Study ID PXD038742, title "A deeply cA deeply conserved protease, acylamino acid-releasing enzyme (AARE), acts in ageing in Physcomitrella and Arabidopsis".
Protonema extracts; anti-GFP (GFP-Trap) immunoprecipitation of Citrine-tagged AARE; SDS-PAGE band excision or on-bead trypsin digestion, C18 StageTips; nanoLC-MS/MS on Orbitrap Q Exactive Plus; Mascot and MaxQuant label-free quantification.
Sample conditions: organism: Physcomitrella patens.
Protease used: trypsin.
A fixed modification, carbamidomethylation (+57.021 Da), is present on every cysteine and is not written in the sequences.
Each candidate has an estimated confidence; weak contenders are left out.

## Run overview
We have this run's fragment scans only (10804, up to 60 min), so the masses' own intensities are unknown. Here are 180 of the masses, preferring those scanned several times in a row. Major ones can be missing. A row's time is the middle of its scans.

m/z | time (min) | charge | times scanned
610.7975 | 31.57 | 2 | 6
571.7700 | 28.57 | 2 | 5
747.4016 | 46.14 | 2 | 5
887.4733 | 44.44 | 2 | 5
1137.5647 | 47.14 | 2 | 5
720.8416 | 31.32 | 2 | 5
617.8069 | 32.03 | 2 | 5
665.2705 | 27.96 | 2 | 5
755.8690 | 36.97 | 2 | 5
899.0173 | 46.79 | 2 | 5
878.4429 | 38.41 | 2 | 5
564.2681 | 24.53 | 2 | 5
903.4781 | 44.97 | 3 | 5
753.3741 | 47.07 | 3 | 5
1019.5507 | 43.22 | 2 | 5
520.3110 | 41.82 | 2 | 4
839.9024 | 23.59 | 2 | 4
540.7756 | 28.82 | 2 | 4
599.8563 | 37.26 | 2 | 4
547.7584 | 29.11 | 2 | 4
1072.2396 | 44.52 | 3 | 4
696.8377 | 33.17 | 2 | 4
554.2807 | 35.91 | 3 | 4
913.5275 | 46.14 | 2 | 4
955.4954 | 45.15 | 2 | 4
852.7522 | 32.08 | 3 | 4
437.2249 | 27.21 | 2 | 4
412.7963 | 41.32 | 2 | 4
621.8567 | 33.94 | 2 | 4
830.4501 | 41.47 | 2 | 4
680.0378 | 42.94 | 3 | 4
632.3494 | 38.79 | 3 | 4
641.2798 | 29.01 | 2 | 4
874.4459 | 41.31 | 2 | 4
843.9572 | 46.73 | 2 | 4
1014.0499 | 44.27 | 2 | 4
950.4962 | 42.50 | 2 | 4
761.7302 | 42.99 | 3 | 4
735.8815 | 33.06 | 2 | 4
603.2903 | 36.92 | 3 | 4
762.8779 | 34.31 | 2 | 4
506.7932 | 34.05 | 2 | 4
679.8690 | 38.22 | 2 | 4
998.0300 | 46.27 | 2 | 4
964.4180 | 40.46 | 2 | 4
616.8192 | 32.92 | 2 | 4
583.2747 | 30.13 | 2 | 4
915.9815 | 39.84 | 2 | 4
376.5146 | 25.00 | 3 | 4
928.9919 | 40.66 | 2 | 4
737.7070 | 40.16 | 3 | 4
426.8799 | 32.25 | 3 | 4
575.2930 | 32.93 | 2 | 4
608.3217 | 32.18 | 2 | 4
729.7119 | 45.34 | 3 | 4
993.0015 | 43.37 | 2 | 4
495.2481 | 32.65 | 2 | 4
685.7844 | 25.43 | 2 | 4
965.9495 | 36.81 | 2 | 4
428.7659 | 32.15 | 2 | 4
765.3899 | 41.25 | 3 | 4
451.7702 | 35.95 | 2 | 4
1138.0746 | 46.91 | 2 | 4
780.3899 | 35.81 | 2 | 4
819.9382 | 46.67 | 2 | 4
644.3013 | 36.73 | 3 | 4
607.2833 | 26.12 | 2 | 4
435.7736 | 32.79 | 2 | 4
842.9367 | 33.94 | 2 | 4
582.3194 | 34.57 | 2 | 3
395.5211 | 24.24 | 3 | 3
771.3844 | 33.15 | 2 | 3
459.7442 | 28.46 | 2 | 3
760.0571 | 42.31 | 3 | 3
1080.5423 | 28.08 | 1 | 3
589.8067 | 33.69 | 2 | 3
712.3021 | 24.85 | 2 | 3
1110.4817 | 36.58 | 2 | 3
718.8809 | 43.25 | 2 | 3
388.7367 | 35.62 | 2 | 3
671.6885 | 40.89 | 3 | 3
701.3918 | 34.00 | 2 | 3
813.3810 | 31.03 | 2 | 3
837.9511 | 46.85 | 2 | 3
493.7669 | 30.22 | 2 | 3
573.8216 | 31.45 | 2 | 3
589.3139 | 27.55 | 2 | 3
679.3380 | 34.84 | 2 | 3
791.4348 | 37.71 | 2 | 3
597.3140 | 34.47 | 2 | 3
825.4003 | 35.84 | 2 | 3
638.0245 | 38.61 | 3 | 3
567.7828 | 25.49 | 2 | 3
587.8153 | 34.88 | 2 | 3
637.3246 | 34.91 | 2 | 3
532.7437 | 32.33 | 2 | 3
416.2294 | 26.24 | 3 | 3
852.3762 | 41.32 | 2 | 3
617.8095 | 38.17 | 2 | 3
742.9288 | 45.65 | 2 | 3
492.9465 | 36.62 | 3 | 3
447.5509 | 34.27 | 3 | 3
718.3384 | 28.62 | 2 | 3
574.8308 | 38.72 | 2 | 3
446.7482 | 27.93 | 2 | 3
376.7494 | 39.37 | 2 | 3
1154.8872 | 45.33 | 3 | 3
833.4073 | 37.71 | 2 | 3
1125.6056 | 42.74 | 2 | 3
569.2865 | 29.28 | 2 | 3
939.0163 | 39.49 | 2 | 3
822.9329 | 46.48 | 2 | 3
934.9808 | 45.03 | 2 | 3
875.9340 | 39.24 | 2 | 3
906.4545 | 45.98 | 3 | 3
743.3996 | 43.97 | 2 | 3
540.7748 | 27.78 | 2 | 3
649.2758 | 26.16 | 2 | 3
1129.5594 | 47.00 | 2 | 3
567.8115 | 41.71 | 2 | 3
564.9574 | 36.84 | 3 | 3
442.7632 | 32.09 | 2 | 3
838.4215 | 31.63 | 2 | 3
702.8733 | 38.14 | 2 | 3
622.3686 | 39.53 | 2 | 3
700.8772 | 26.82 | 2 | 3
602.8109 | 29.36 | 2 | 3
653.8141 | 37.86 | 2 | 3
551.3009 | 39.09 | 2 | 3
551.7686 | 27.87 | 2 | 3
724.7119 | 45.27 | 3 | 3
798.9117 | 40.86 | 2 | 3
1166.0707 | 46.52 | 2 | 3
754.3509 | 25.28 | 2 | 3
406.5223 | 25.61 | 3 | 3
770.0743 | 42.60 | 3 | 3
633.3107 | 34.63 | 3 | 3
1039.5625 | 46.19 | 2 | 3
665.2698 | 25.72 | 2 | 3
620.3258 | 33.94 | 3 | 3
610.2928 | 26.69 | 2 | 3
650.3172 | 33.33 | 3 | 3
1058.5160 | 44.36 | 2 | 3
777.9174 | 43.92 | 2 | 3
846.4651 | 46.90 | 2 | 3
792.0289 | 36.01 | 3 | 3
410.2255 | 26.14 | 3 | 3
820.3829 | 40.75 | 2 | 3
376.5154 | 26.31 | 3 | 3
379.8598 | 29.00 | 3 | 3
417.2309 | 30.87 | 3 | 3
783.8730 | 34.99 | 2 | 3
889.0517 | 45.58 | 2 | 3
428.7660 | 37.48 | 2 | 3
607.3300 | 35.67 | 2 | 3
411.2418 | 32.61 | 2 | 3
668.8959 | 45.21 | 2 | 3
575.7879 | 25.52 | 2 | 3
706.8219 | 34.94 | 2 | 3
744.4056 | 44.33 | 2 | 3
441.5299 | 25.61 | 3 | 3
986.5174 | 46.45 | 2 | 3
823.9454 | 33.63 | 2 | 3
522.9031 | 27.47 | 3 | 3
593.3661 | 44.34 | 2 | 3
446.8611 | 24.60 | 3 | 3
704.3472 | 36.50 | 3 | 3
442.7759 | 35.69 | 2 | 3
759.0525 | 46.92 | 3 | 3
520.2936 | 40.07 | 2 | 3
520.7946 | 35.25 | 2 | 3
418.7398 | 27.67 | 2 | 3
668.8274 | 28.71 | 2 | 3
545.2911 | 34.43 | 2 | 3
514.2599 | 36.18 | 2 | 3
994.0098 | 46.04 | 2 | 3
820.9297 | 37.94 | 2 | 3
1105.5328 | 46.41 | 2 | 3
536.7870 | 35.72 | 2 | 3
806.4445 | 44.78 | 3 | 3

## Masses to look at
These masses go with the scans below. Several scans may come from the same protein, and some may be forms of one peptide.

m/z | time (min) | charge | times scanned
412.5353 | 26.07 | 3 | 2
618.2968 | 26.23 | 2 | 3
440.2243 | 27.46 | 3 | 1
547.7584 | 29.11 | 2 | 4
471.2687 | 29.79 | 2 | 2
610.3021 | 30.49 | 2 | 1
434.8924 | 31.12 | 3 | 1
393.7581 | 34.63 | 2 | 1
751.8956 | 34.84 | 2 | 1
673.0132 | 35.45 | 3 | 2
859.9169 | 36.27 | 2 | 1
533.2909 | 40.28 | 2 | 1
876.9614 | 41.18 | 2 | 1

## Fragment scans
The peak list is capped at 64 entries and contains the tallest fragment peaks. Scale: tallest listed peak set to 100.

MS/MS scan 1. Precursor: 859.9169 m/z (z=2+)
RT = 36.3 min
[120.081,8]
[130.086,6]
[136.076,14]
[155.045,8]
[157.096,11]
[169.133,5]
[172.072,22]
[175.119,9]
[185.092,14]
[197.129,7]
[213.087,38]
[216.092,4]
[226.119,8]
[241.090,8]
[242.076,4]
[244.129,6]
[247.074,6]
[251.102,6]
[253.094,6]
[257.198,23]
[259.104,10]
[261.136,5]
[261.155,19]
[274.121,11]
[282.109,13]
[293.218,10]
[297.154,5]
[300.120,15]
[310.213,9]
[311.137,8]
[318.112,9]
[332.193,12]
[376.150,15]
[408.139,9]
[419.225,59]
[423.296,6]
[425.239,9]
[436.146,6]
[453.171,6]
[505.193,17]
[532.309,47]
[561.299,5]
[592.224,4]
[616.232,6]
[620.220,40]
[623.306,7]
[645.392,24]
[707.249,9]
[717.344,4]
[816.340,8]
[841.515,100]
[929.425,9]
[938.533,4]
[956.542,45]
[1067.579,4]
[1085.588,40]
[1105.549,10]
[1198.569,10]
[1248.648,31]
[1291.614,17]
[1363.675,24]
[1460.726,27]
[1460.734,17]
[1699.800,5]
Fragment matches:
261.155 → y2 +NK
332.193 → y3 +A
419.225 → y4 +S
532.309 → y5 +L
645.392 → y6 +I
841.515 → y8 +PV
956.542 → y9 +D
1085.588 → y10 +E
1248.648 → y11 +Y
1363.675 → y12 +D
1460.726 → y13 +P
172.072 → b2 +GN
259.104 → b3 +S
130.086 → y1-NH3
244.129 → y2-NH3
938.533 → y9-H2O
1067.579 → y10-H2O
155.045 → b2-NH3
241.090 → b3-H2O
242.076 → b3-NH3
453.171 → b5-H2O
616.232 → b6-H2O
157.096 → int(SP-CO)
169.133 → int(PV-CO)
185.092 → int(SP)
197.129 → int(PV)
213.087 → int(PD)
282.109 → int(SPD-H2O)
300.120 → int(SPD)
310.213 → int(PVI)
376.150 → int(PDY)
408.139 → int(DYE)
423.296 → int(PVIL)
425.239 → int(DPVI)
505.193 → int(PDYE)
620.220 → int(PDYED)
136.076 → imm Y
Sequence: GNSPDYEDPVILSANK, probability 99%
From: OBG-type G domain-containing protein (LOC112294795, A9RSR8, Physcomitrium patens)

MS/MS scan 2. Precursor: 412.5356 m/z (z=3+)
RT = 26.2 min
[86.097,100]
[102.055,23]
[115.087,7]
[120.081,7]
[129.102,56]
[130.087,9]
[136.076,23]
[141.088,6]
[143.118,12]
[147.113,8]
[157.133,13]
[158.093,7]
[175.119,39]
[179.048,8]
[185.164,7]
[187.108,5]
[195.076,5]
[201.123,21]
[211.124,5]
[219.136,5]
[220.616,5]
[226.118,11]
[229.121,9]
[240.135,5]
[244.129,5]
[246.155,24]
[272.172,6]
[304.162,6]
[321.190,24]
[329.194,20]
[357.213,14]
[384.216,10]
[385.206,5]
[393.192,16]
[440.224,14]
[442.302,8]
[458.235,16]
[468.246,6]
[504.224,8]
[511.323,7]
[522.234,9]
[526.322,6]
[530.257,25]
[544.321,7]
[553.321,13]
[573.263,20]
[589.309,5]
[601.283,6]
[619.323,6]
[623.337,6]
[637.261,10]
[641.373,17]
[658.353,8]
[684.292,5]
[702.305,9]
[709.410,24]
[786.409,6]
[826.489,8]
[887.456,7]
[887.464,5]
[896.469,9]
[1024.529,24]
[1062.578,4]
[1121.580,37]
Fragment matches:
175.119 → y1 +R
246.155 → y2 +A
393.192 → y3 +M[Oxidation]
522.234 → y4 +E
637.261 → y5 +D
357.213 → b3 +IKD
158.093 → y1-NH3
329.194 → y3-CH4SO
458.235 → y4-CH4SO
504.224 → y4-H2O
573.263 → y5-CH4SO
702.305 → y6-CH4SO
86.097 → imm L/I
102.055 → imm E
Sequence: IKDIEDEM[Oxidation]AR, probability 98%
From: OBG-type G domain-containing protein (LOC112294795, A9RSR8, Physcomitrium patens)
Looks chimeric with: LAYTQKPEER (3+), giving y2 304.162, y4 530.257, y5 658.353, y6 786.409, y7 887.456

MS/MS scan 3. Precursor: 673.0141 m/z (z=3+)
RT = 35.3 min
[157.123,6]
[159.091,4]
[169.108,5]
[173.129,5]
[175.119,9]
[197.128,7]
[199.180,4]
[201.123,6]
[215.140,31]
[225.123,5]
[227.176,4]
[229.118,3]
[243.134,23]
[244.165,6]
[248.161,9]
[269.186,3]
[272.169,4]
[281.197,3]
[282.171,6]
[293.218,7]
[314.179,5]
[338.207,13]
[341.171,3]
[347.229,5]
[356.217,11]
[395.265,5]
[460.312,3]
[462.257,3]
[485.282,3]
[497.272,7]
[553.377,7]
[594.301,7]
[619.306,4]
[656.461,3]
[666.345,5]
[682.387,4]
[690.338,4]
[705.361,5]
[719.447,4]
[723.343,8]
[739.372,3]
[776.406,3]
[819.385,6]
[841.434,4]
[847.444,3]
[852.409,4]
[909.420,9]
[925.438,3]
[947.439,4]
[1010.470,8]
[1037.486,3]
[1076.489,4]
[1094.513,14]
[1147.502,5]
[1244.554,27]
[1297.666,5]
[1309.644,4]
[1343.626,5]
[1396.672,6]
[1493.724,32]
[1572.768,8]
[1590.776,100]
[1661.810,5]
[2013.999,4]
Fragment matches:
248.161 → y2 +TK
347.229 → y3 +V
462.257 → y4 +D
666.345 → y6 +GF
852.409 → y8 +GE
1037.486 → y11 +GGA
1094.513 → y12 +G
1309.644 → y14 +SK
1396.672 → y15 +S
1493.724 → y16 +P
1590.776 → y17 +P
1661.810 → y18 +A
243.134 → b2 +EI
356.217 → b3 +L
1572.768 → y17-H2O
225.123 → b2-H2O
338.207 → b3-H2O
215.140 → a2
173.129 → int(VT-CO)
199.180 → int(IL-CO)
201.123 → int(VT)
227.176 → int(IL)
395.265 → int(ILAP)
497.272 → int(PPSSK)
Sequence: EILAPPSSKGGGAGEGFDVTK, probability 99%
From: OBG-type G domain-containing protein (LOC112294795, A9RSR8, Physcomitrium patens)

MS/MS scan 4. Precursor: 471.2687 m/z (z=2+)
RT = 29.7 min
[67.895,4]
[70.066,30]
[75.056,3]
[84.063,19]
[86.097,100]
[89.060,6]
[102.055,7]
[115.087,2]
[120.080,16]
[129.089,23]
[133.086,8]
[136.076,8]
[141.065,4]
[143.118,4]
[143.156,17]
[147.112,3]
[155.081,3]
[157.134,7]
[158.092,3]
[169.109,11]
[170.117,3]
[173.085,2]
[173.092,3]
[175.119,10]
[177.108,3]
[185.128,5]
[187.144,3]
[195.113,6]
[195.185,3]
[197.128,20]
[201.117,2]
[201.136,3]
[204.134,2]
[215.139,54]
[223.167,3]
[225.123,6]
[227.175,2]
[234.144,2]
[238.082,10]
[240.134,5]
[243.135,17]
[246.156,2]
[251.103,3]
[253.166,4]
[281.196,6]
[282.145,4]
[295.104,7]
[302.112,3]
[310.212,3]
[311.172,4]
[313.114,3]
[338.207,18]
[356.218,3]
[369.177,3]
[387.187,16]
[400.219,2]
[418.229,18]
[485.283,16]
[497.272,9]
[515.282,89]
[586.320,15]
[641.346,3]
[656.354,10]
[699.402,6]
Relative to scan 3, this peptide measures about 1075.50 Da lighter. Shared peaks include that scan's b2 and b3. Moved by the same mass: that scan's y14 to 234.144 (y2 here), y16 to 418.229 (y4 here), y17 to 515.282 (y5 here), y18 to 586.320 (y6 here).
Fragment matches:
147.112 → y1 +K
234.144 → y2 +S
418.229 → y4 +PS
515.282 → y5 +P
586.320 → y6 +A
699.402 → y7 +L
243.135 → b2 +EI
356.218 → b3 +L
400.219 → y4-H2O
497.272 → y5-H2O
225.123 → b2-H2O
338.207 → b3-H2O
102.055 → a1
215.139 → a2
157.134 → int(LA-CO)
185.128 → int(LA)
195.113 → int(PP)
227.175 → int(IL)
282.145 → int(PPS)
369.177 → int(PPSS)
70.066 → imm P
86.097 → imm L/I
Sequence: EILAPPSSK, probability 99%
From: OBG-type G domain-containing protein (LOC112294795, A9RSR8, Physcomitrium patens)

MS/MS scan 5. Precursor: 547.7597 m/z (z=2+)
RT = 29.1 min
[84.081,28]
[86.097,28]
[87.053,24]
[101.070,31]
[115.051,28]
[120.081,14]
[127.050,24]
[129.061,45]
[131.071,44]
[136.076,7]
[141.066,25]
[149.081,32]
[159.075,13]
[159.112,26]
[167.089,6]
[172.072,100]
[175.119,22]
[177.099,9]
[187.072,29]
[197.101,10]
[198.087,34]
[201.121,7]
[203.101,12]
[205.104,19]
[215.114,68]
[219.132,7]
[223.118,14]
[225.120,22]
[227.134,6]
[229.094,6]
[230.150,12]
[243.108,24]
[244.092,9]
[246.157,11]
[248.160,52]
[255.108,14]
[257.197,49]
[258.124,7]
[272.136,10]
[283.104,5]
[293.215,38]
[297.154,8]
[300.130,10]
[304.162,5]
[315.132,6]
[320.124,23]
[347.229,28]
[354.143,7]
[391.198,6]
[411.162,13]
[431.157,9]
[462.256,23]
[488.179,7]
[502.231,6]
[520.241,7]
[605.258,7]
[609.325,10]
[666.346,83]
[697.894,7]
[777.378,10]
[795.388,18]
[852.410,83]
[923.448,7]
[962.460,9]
Compared with scan 3, the neutral mass is about 922.52 Da lighter. Shared peaks include scan 3's y2, y3, y4, y6 and y8.
Fragment matches:
248.160 → y2 +TK
347.229 → y3 +V
462.256 → y4 +D
609.325 → y5 +F
666.346 → y6 +G
795.388 → y7 +E
852.410 → y8 +G
923.448 → y9 +A
115.051 → b2 +GG
172.072 → b3 +G
243.108 → b4 +A
300.130 → b5 +G
230.150 → y2-H2O
777.378 → y7-H2O
962.460 → y10-H2O
411.162 → b6-H2O
215.114 → a4
272.136 → a5
244.092 → int(GEG)
315.132 → int(GAGE)
320.124 → int(GFD)
84.081 → imm K-NH3
120.081 → imm F
Sequence: GGGAGEGFDVTK, probability 99%
From: OBG-type G domain-containing protein (LOC112294795, A9RSR8, Physcomitrium patens)

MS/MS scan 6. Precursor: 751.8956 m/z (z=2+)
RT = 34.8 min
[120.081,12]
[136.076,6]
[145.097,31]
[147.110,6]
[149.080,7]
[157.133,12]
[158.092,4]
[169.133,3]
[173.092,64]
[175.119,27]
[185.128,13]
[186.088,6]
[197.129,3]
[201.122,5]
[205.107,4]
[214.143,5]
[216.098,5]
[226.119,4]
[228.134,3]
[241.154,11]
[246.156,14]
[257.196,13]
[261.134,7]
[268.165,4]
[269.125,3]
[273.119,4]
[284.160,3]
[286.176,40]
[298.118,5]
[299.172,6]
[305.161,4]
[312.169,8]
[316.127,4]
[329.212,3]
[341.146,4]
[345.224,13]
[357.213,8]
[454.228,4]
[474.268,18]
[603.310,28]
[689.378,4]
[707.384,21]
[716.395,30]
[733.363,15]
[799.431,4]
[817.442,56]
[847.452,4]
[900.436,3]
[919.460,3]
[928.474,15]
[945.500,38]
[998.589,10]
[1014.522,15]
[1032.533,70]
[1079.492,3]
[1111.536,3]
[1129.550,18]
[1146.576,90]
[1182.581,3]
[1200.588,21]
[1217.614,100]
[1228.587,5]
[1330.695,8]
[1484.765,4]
Fragment matches:
175.119 → y1 +R
246.156 → y2 +A
345.224 → y3 +V
474.268 → y4 +E
603.310 → y5 +E
716.395 → y6 +L
817.442 → y7 +T
945.500 → y8 +Q
1032.533 → y9 +S
1146.576 → y10 +N
1217.614 → y11 +A
1330.695 → y12 +I
173.092 → b2 +TA
286.176 → b3 +I
357.213 → b4 +A
158.092 → y1-NH3
799.431 → y7-H2O
928.474 → y8-NH3
1014.522 → y9-H2O
1129.550 → y10-NH3
1200.588 → y11-NH3
268.165 → b3-H2O
454.228 → b5-NH3
145.097 → a2
157.133 → int(AI-CO)
185.128 → int(AI)
186.088 → int(AN)
216.098 → int(SQ)
273.119 → int(ANS)
299.172 → int(IAN)
Sequence: TAIANSQTLEEVAR, probability 99%
From: U2A'/phosphoprotein 32 family A C-terminal domain-containing protein (LOC112276228, A9S5A0, Physcomitrium patens)

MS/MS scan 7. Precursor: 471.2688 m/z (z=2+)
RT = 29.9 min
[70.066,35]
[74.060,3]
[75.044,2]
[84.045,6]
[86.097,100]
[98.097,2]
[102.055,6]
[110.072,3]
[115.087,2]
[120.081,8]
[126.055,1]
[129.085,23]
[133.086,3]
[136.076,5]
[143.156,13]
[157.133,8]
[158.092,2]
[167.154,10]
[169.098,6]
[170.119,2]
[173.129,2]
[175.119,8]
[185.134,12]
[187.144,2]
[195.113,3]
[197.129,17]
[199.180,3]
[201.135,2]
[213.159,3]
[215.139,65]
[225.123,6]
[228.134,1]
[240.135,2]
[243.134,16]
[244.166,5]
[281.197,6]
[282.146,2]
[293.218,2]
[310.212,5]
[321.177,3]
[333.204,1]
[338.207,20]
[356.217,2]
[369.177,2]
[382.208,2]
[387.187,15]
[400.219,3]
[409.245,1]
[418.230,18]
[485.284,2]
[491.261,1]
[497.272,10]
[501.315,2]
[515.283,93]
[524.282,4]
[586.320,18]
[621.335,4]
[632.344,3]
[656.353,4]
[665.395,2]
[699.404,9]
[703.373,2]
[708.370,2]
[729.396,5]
The same precursor as scan 4 and at about the same time. The peaks in common include that scan's b2, b3, y4, y5, y6 and y7.
Fragment matches:
321.177 → y3 +SSK
418.230 → y4 +P
515.283 → y5 +P
586.320 → y6 +A
699.404 → y7 +L
243.134 → b2 +EI
356.217 → b3 +L
400.219 → y4-H2O
497.272 → y5-H2O
225.123 → b2-H2O
338.207 → b3-H2O
409.245 → b4-H2O
102.055 → a1
215.139 → a2
169.098 → int(AP)
195.113 → int(PP)
282.146 → int(PPS)
369.177 → int(PPSS)
70.066 → imm P
84.045 → imm E-H2O
86.097 → imm L/I
Sequence: EILAPPSSK, probability 99%
From: OBG-type G domain-containing protein (LOC112294795, A9RSR8, Physcomitrium patens)
Looks chimeric with: TKFNPGGSPSYVR (3+), giving y1 175.119, b4 491.261, y4 524.282, y5 621.335, y6 708.370

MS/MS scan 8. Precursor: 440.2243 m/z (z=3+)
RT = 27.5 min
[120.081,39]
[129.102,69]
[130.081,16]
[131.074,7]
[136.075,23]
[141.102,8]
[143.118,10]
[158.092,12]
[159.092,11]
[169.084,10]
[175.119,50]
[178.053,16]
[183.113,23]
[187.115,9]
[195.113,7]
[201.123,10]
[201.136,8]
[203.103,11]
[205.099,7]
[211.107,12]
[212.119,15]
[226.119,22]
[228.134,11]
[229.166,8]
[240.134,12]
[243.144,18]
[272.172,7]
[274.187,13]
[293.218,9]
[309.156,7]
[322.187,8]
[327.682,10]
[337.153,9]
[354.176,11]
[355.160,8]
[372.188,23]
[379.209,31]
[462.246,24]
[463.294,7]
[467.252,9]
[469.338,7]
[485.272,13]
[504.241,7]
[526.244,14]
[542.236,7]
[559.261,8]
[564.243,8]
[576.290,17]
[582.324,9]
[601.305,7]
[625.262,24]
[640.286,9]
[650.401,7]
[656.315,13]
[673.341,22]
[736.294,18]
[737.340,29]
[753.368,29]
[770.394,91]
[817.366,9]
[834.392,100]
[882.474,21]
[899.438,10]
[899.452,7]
Fragment matches:
175.119 → y1 +R
322.187 → y2 +F
379.209 → y3 +G
526.244 → y4 +M[Oxidation]
640.286 → y5 +N
737.340 → y6 +P
834.392 → y7 +P
228.134 → b2 +LN
485.272 → b4 +KE
582.324 → b5 +P
158.092 → y1-NH3
462.246 → y4-CH4SO
576.290 → y5-CH4SO
673.341 → y6-CH4SO
770.394 → y7-CH4SO
817.366 → y7-NH3
899.438 → y8-CH4SO
211.107 → b2-NH3
309.156 → int(PPN)
354.176 → int(NKE-H2O)
372.188 → int(NKE)
120.081 → imm F
Sequence: LNKEPPNM[Oxidation]GFR, probability 99%
From: OBG-type G domain-containing protein (LOC112294795, A9RSR8, Physcomitrium patens)

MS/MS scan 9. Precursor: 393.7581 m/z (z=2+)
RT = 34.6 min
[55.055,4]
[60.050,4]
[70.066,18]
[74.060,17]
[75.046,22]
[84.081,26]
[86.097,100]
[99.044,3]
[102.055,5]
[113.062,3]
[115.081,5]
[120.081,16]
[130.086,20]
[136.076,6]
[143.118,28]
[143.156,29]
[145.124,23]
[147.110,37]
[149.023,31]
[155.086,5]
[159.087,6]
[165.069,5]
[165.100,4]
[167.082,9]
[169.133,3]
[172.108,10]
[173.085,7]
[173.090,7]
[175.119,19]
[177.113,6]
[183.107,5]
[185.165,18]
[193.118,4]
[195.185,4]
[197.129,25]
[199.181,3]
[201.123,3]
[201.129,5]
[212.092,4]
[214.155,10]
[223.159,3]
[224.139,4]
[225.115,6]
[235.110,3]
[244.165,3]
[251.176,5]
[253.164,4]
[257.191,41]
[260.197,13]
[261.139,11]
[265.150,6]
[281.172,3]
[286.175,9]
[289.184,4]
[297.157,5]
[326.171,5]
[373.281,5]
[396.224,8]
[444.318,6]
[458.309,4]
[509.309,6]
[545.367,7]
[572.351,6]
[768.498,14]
Fragment matches:
260.197 → y2 +LK
373.281 → y3 +L
444.318 → y4 +A
545.367 → y5 +T
130.086 → y1-NH3
224.139 → b2-H2O
326.171 → b3-NH3
396.224 → b4-H2O
509.309 → b5-H2O
214.155 → a2
286.175 → int(ITA)
74.060 → imm T
84.081 → imm K-NH3
86.097 → imm L/I
Sequence: QITALLK, probability 90%

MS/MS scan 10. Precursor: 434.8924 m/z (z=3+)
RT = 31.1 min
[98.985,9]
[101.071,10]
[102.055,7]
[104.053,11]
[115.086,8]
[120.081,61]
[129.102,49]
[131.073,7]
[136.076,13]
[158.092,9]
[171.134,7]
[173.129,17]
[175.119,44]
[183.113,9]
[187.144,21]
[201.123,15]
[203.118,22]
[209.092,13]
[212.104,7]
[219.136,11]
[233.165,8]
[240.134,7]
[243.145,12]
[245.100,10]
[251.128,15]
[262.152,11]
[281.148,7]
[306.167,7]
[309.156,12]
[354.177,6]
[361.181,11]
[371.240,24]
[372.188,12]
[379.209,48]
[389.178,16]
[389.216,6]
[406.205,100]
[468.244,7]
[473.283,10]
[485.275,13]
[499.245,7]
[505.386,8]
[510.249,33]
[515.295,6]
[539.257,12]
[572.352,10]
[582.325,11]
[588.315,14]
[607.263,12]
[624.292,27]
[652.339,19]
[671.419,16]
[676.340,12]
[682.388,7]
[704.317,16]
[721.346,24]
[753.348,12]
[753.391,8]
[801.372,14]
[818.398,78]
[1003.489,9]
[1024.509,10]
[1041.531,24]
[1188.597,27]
Against scan 8, this peptide measures about 16.00 Da lighter. The peaks in common include scan 8's b4, b5, y1 and y3. Moved by the same mass: scan 8's y4 to 510.249, y5 to 624.292, y6 to 721.346, y7 to 818.398.
Fragment matches:
175.119 → y1 +R
379.209 → y3 +GF
510.249 → y4 +M
624.292 → y5 +N
721.346 → y6 +P
361.181 → y6++
818.398 → y7 +P
485.275 → b4
582.325 → b5 +P
158.092 → y1-NH3
607.263 → y5-NH3
704.317 → y6-NH3
801.372 → y7-NH3
468.244 → b4-NH3
309.156 → int(PPN)
354.177 → int(NKE-H2O)
372.188 → int(NKE)
102.055 → imm E
104.053 → imm M
120.081 → imm F
Sequence: LNKEPPNMGFR, probability 99%
From: OBG-type G domain-containing protein (LOC112294795, A9RSR8, Physcomitrium patens)

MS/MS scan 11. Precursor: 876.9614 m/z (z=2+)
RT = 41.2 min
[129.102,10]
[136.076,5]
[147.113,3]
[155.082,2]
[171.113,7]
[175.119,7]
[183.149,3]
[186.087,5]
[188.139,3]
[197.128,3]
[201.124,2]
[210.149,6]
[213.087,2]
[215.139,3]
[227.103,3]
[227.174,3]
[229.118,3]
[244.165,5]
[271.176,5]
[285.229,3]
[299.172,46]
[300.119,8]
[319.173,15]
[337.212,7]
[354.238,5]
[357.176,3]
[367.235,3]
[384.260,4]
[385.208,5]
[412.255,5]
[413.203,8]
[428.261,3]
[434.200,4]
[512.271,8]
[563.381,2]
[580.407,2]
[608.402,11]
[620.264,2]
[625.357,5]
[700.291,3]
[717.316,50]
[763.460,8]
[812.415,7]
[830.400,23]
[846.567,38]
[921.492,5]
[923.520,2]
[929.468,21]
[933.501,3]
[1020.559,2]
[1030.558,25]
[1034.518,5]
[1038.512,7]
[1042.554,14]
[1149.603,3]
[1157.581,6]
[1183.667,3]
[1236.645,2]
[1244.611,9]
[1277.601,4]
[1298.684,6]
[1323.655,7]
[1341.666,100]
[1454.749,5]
Fragment matches:
175.119 → y1 +R
319.173 → y3 +GS
434.200 → y4 +D
620.264 → y6 +GE
717.316 → y7 +P
830.400 → y8 +L
929.468 → y9 +V
1042.554 → y10 +I
1157.581 → y11 +D
1244.611 → y12 +S
1341.666 → y13 +P
1454.749 → y14 +L
171.113 → b2 +LG
299.172 → b3 +Q
412.255 → b4 +L
923.520 → b9
700.291 → y7-NH3
1323.655 → y13-H2O
271.176 → a3
384.260 → a4
155.082 → int(PG)
186.087 → int(GQ)
201.124 → int(DI-CO)
229.118 → int(DI)
300.119 → int(PSD)
367.235 → int(VLPG)
413.203 → int(LPSD)
512.271 → int(PSDIV)
625.357 → int(PSDIVL)
Sequence: LGQLPSDIVLPGEDGSR, probability 99%
From: U2A'/phosphoprotein 32 family A C-terminal domain-containing protein (LOC112276228, A9S5A0, Physcomitrium patens)

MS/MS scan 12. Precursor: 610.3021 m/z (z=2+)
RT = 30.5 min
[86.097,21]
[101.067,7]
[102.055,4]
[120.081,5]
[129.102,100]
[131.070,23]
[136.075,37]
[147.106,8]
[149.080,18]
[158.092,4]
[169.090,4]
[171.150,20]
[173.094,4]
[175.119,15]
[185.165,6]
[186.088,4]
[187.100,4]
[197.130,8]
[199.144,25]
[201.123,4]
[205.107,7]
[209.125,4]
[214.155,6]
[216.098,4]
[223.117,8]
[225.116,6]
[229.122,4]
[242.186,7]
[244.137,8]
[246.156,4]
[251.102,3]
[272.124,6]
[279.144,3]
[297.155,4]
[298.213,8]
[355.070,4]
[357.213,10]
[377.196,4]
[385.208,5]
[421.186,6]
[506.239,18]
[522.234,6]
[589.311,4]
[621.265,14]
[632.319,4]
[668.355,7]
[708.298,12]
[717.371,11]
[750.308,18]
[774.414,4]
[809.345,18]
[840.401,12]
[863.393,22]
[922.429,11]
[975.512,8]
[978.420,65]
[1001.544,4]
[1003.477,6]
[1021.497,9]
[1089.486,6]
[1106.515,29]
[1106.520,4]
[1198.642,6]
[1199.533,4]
Against scan 2, this peptide measures about 16.00 Da lighter. Recurring here: that scan's b3, y1 and y2. Shifted by that mass: that scan's y3 to 377.196, y4 to 506.239, y5 to 621.265.
Fragment matches:
175.119 → y1 +R
246.156 → y2 +A
377.196 → y3 +M
506.239 → y4 +E
621.265 → y5 +D
750.308 → y6 +E
863.393 → y7 +I
978.420 → y8 +D
1106.515 → y9 +K
242.186 → b2 +IK
357.213 → b3 +D
158.092 → y1-NH3
1089.486 → y9-NH3
86.097 → imm L/I
102.055 → imm E
Sequence: IKDIEDEMAR, probability 99%
From: OBG-type G domain-containing protein (LOC112294795, A9RSR8, Physcomitrium patens)

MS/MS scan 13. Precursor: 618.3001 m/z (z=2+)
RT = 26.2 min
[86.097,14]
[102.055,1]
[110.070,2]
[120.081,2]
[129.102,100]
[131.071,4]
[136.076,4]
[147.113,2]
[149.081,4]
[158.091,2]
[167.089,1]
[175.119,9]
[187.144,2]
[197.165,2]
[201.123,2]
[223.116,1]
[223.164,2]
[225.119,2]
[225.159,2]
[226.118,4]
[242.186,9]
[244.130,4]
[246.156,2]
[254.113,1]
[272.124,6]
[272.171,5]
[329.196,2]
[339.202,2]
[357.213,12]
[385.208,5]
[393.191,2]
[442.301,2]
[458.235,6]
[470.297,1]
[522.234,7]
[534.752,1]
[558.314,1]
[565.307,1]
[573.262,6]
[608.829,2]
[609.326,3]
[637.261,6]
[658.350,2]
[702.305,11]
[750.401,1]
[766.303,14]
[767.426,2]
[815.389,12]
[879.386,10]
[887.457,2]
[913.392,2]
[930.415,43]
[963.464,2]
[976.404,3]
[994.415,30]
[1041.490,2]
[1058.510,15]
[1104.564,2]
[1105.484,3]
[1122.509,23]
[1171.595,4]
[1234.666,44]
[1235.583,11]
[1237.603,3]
Same neutral mass as scan 2, in a different charge state and at about the same time. The peaks in common include scan 2's b3, y1, y2, y3, y4 and y5.
Fragment matches:
175.119 → y1 +R
246.156 → y2 +A
393.191 → y3 +M[Oxidation]
522.234 → y4 +E
637.261 → y5 +D
766.303 → y6 +E
879.386 → y7 +I
994.415 → y8 +D
1122.509 → y9 +K
242.186 → b2 +IK
357.213 → b3 +D
470.297 → b4 +I
158.091 → y1-NH3
458.235 → y4-CH4SO
573.262 → y5-CH4SO
702.305 → y6-CH4SO
815.389 → y7-CH4SO
930.415 → y8-CH4SO
976.404 → y8-H2O
1058.510 → y9-CH4SO
1105.484 → y9-NH3
225.159 → b2-NH3
339.202 → b3-H2O
442.301 → a4
86.097 → imm L/I
102.055 → imm E
Sequence: IKDIEDEM[Oxidation]AR, probability 99%
From: OBG-type G domain-containing protein (LOC112294795, A9RSR8, Physcomitrium patens)

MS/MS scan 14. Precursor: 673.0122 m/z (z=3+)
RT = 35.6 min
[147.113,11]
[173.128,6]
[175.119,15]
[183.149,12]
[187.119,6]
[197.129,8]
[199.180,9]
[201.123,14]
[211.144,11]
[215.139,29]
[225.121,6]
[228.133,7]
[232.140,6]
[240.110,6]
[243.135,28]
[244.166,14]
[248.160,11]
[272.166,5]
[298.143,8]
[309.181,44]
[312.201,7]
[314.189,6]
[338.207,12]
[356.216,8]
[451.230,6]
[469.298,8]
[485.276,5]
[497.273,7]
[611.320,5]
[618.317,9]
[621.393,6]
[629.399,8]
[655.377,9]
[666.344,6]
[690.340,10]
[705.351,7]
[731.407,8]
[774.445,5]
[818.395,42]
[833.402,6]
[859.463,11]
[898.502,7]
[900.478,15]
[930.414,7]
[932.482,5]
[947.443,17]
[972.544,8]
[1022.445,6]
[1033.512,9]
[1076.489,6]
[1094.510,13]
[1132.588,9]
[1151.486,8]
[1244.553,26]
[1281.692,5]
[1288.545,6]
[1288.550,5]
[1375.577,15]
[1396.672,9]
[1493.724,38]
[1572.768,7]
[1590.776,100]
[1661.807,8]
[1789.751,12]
Same precursor as scan 3 and at about the same time. Recurring here: that scan's b3, y2, y6, y12, y15, y16, y17 and y18.
Fragment matches:
147.113 → y1 +K
248.160 → y2 +T
666.344 → y6
1094.510 → y12
1396.672 → y15 +SSK
1493.724 → y16 +P
1590.776 → y17 +P
1661.807 → y18 +A
243.135 → b2 +EI
356.216 → b3 +L
1572.768 → y17-H2O
225.121 → b2-H2O
338.207 → b3-H2O
215.139 → a2
497.273 → int(PPSSK)
Sequence: EILAPPSSKGGGAGEGFDVTK, probability 90%
From: OBG-type G domain-containing protein (LOC112294795, A9RSR8, Physcomitrium patens)

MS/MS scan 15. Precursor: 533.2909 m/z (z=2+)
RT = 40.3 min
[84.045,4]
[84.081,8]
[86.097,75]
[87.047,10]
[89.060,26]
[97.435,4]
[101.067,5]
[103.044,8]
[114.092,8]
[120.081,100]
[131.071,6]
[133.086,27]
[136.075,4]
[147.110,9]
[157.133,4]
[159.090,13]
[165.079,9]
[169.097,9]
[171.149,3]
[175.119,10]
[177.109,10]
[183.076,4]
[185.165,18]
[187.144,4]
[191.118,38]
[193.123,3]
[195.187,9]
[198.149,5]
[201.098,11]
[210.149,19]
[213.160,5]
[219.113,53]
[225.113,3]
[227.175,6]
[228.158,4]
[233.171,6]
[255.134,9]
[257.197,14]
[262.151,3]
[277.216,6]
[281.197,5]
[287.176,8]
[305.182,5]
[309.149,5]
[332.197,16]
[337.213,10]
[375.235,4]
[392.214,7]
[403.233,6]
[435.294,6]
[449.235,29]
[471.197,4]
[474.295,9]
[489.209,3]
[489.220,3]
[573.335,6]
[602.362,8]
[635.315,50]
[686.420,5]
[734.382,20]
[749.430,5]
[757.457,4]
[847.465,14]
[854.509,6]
Fragment matches:
305.182 → y3 +SAK
392.214 → y4 +S
449.235 → y5 +G
635.315 → y6 +W
734.382 → y7 +V
847.465 → y8 +L
219.113 → b2 +FA
332.197 → b3 +L
191.118 → a2
185.165 → int(LV-CO)
213.160 → int(LV)
84.081 → imm K-NH3
86.097 → imm L/I
120.081 → imm F
159.090 → imm W
Sequence: FALVWGSSAK, probability 99%
From: OBG-type G domain-containing protein (LOC112294795, A9RSR8, Physcomitrium patens)

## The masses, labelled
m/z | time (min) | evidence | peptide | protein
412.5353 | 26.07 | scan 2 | IKDIEDEM[Oxidation]AR | OBG-type G domain-containing protein (A9RSR8)
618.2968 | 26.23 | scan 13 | IKDIEDEM[Oxidation]AR | OBG-type G domain-containing protein (A9RSR8)
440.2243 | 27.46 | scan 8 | LNKEPPNM[Oxidation]GFR | OBG-type G domain-containing protein (A9RSR8)
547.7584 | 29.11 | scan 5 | GGGAGEGFDVTK | OBG-type G domain-containing protein (A9RSR8)
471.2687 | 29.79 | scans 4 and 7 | EILAPPSSK | OBG-type G domain-containing protein (A9RSR8)
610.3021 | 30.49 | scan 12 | IKDIEDEMAR | OBG-type G domain-containing protein (A9RSR8)
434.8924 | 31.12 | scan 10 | LNKEPPNMGFR | OBG-type G domain-containing protein (A9RSR8)
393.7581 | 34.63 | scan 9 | QITALLK | -
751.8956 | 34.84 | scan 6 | TAIANSQTLEEVAR | U2A'/phosphoprotein 32 family A C-terminal domain-containing protein (A9S5A0)
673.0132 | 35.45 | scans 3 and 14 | EILAPPSSKGGGAGEGFDVTK | OBG-type G domain-containing protein (A9RSR8)
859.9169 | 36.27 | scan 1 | GNSPDYEDPVILSANK | OBG-type G domain-containing protein (A9RSR8)
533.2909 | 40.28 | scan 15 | FALVWGSSAK | OBG-type G domain-containing protein (A9RSR8)
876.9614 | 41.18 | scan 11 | LGQLPSDIVLPGEDGSR | U2A'/phosphoprotein 32 family A C-terminal domain-containing protein (A9S5A0)

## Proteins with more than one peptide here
- Scans 1, 2, 3, 4, 5, 7, 8, 10, 12, 13, 14 and 15: 7 peptides of OBG-type G domain-containing protein (LOC112294795, A9RSR8, Physcomitrium patens). These scans cover residues 8-17, 41-61, 172-182, 300-315 and 335-344 of its 368 residues.
- Scans 6 and 11: 2 peptides of U2A'/phosphoprotein 32 family A C-terminal domain-containing protein (LOC112276228, A9S5A0, Physcomitrium patens). These scans cover residues 217-230 and 237-253 of its 279 residues.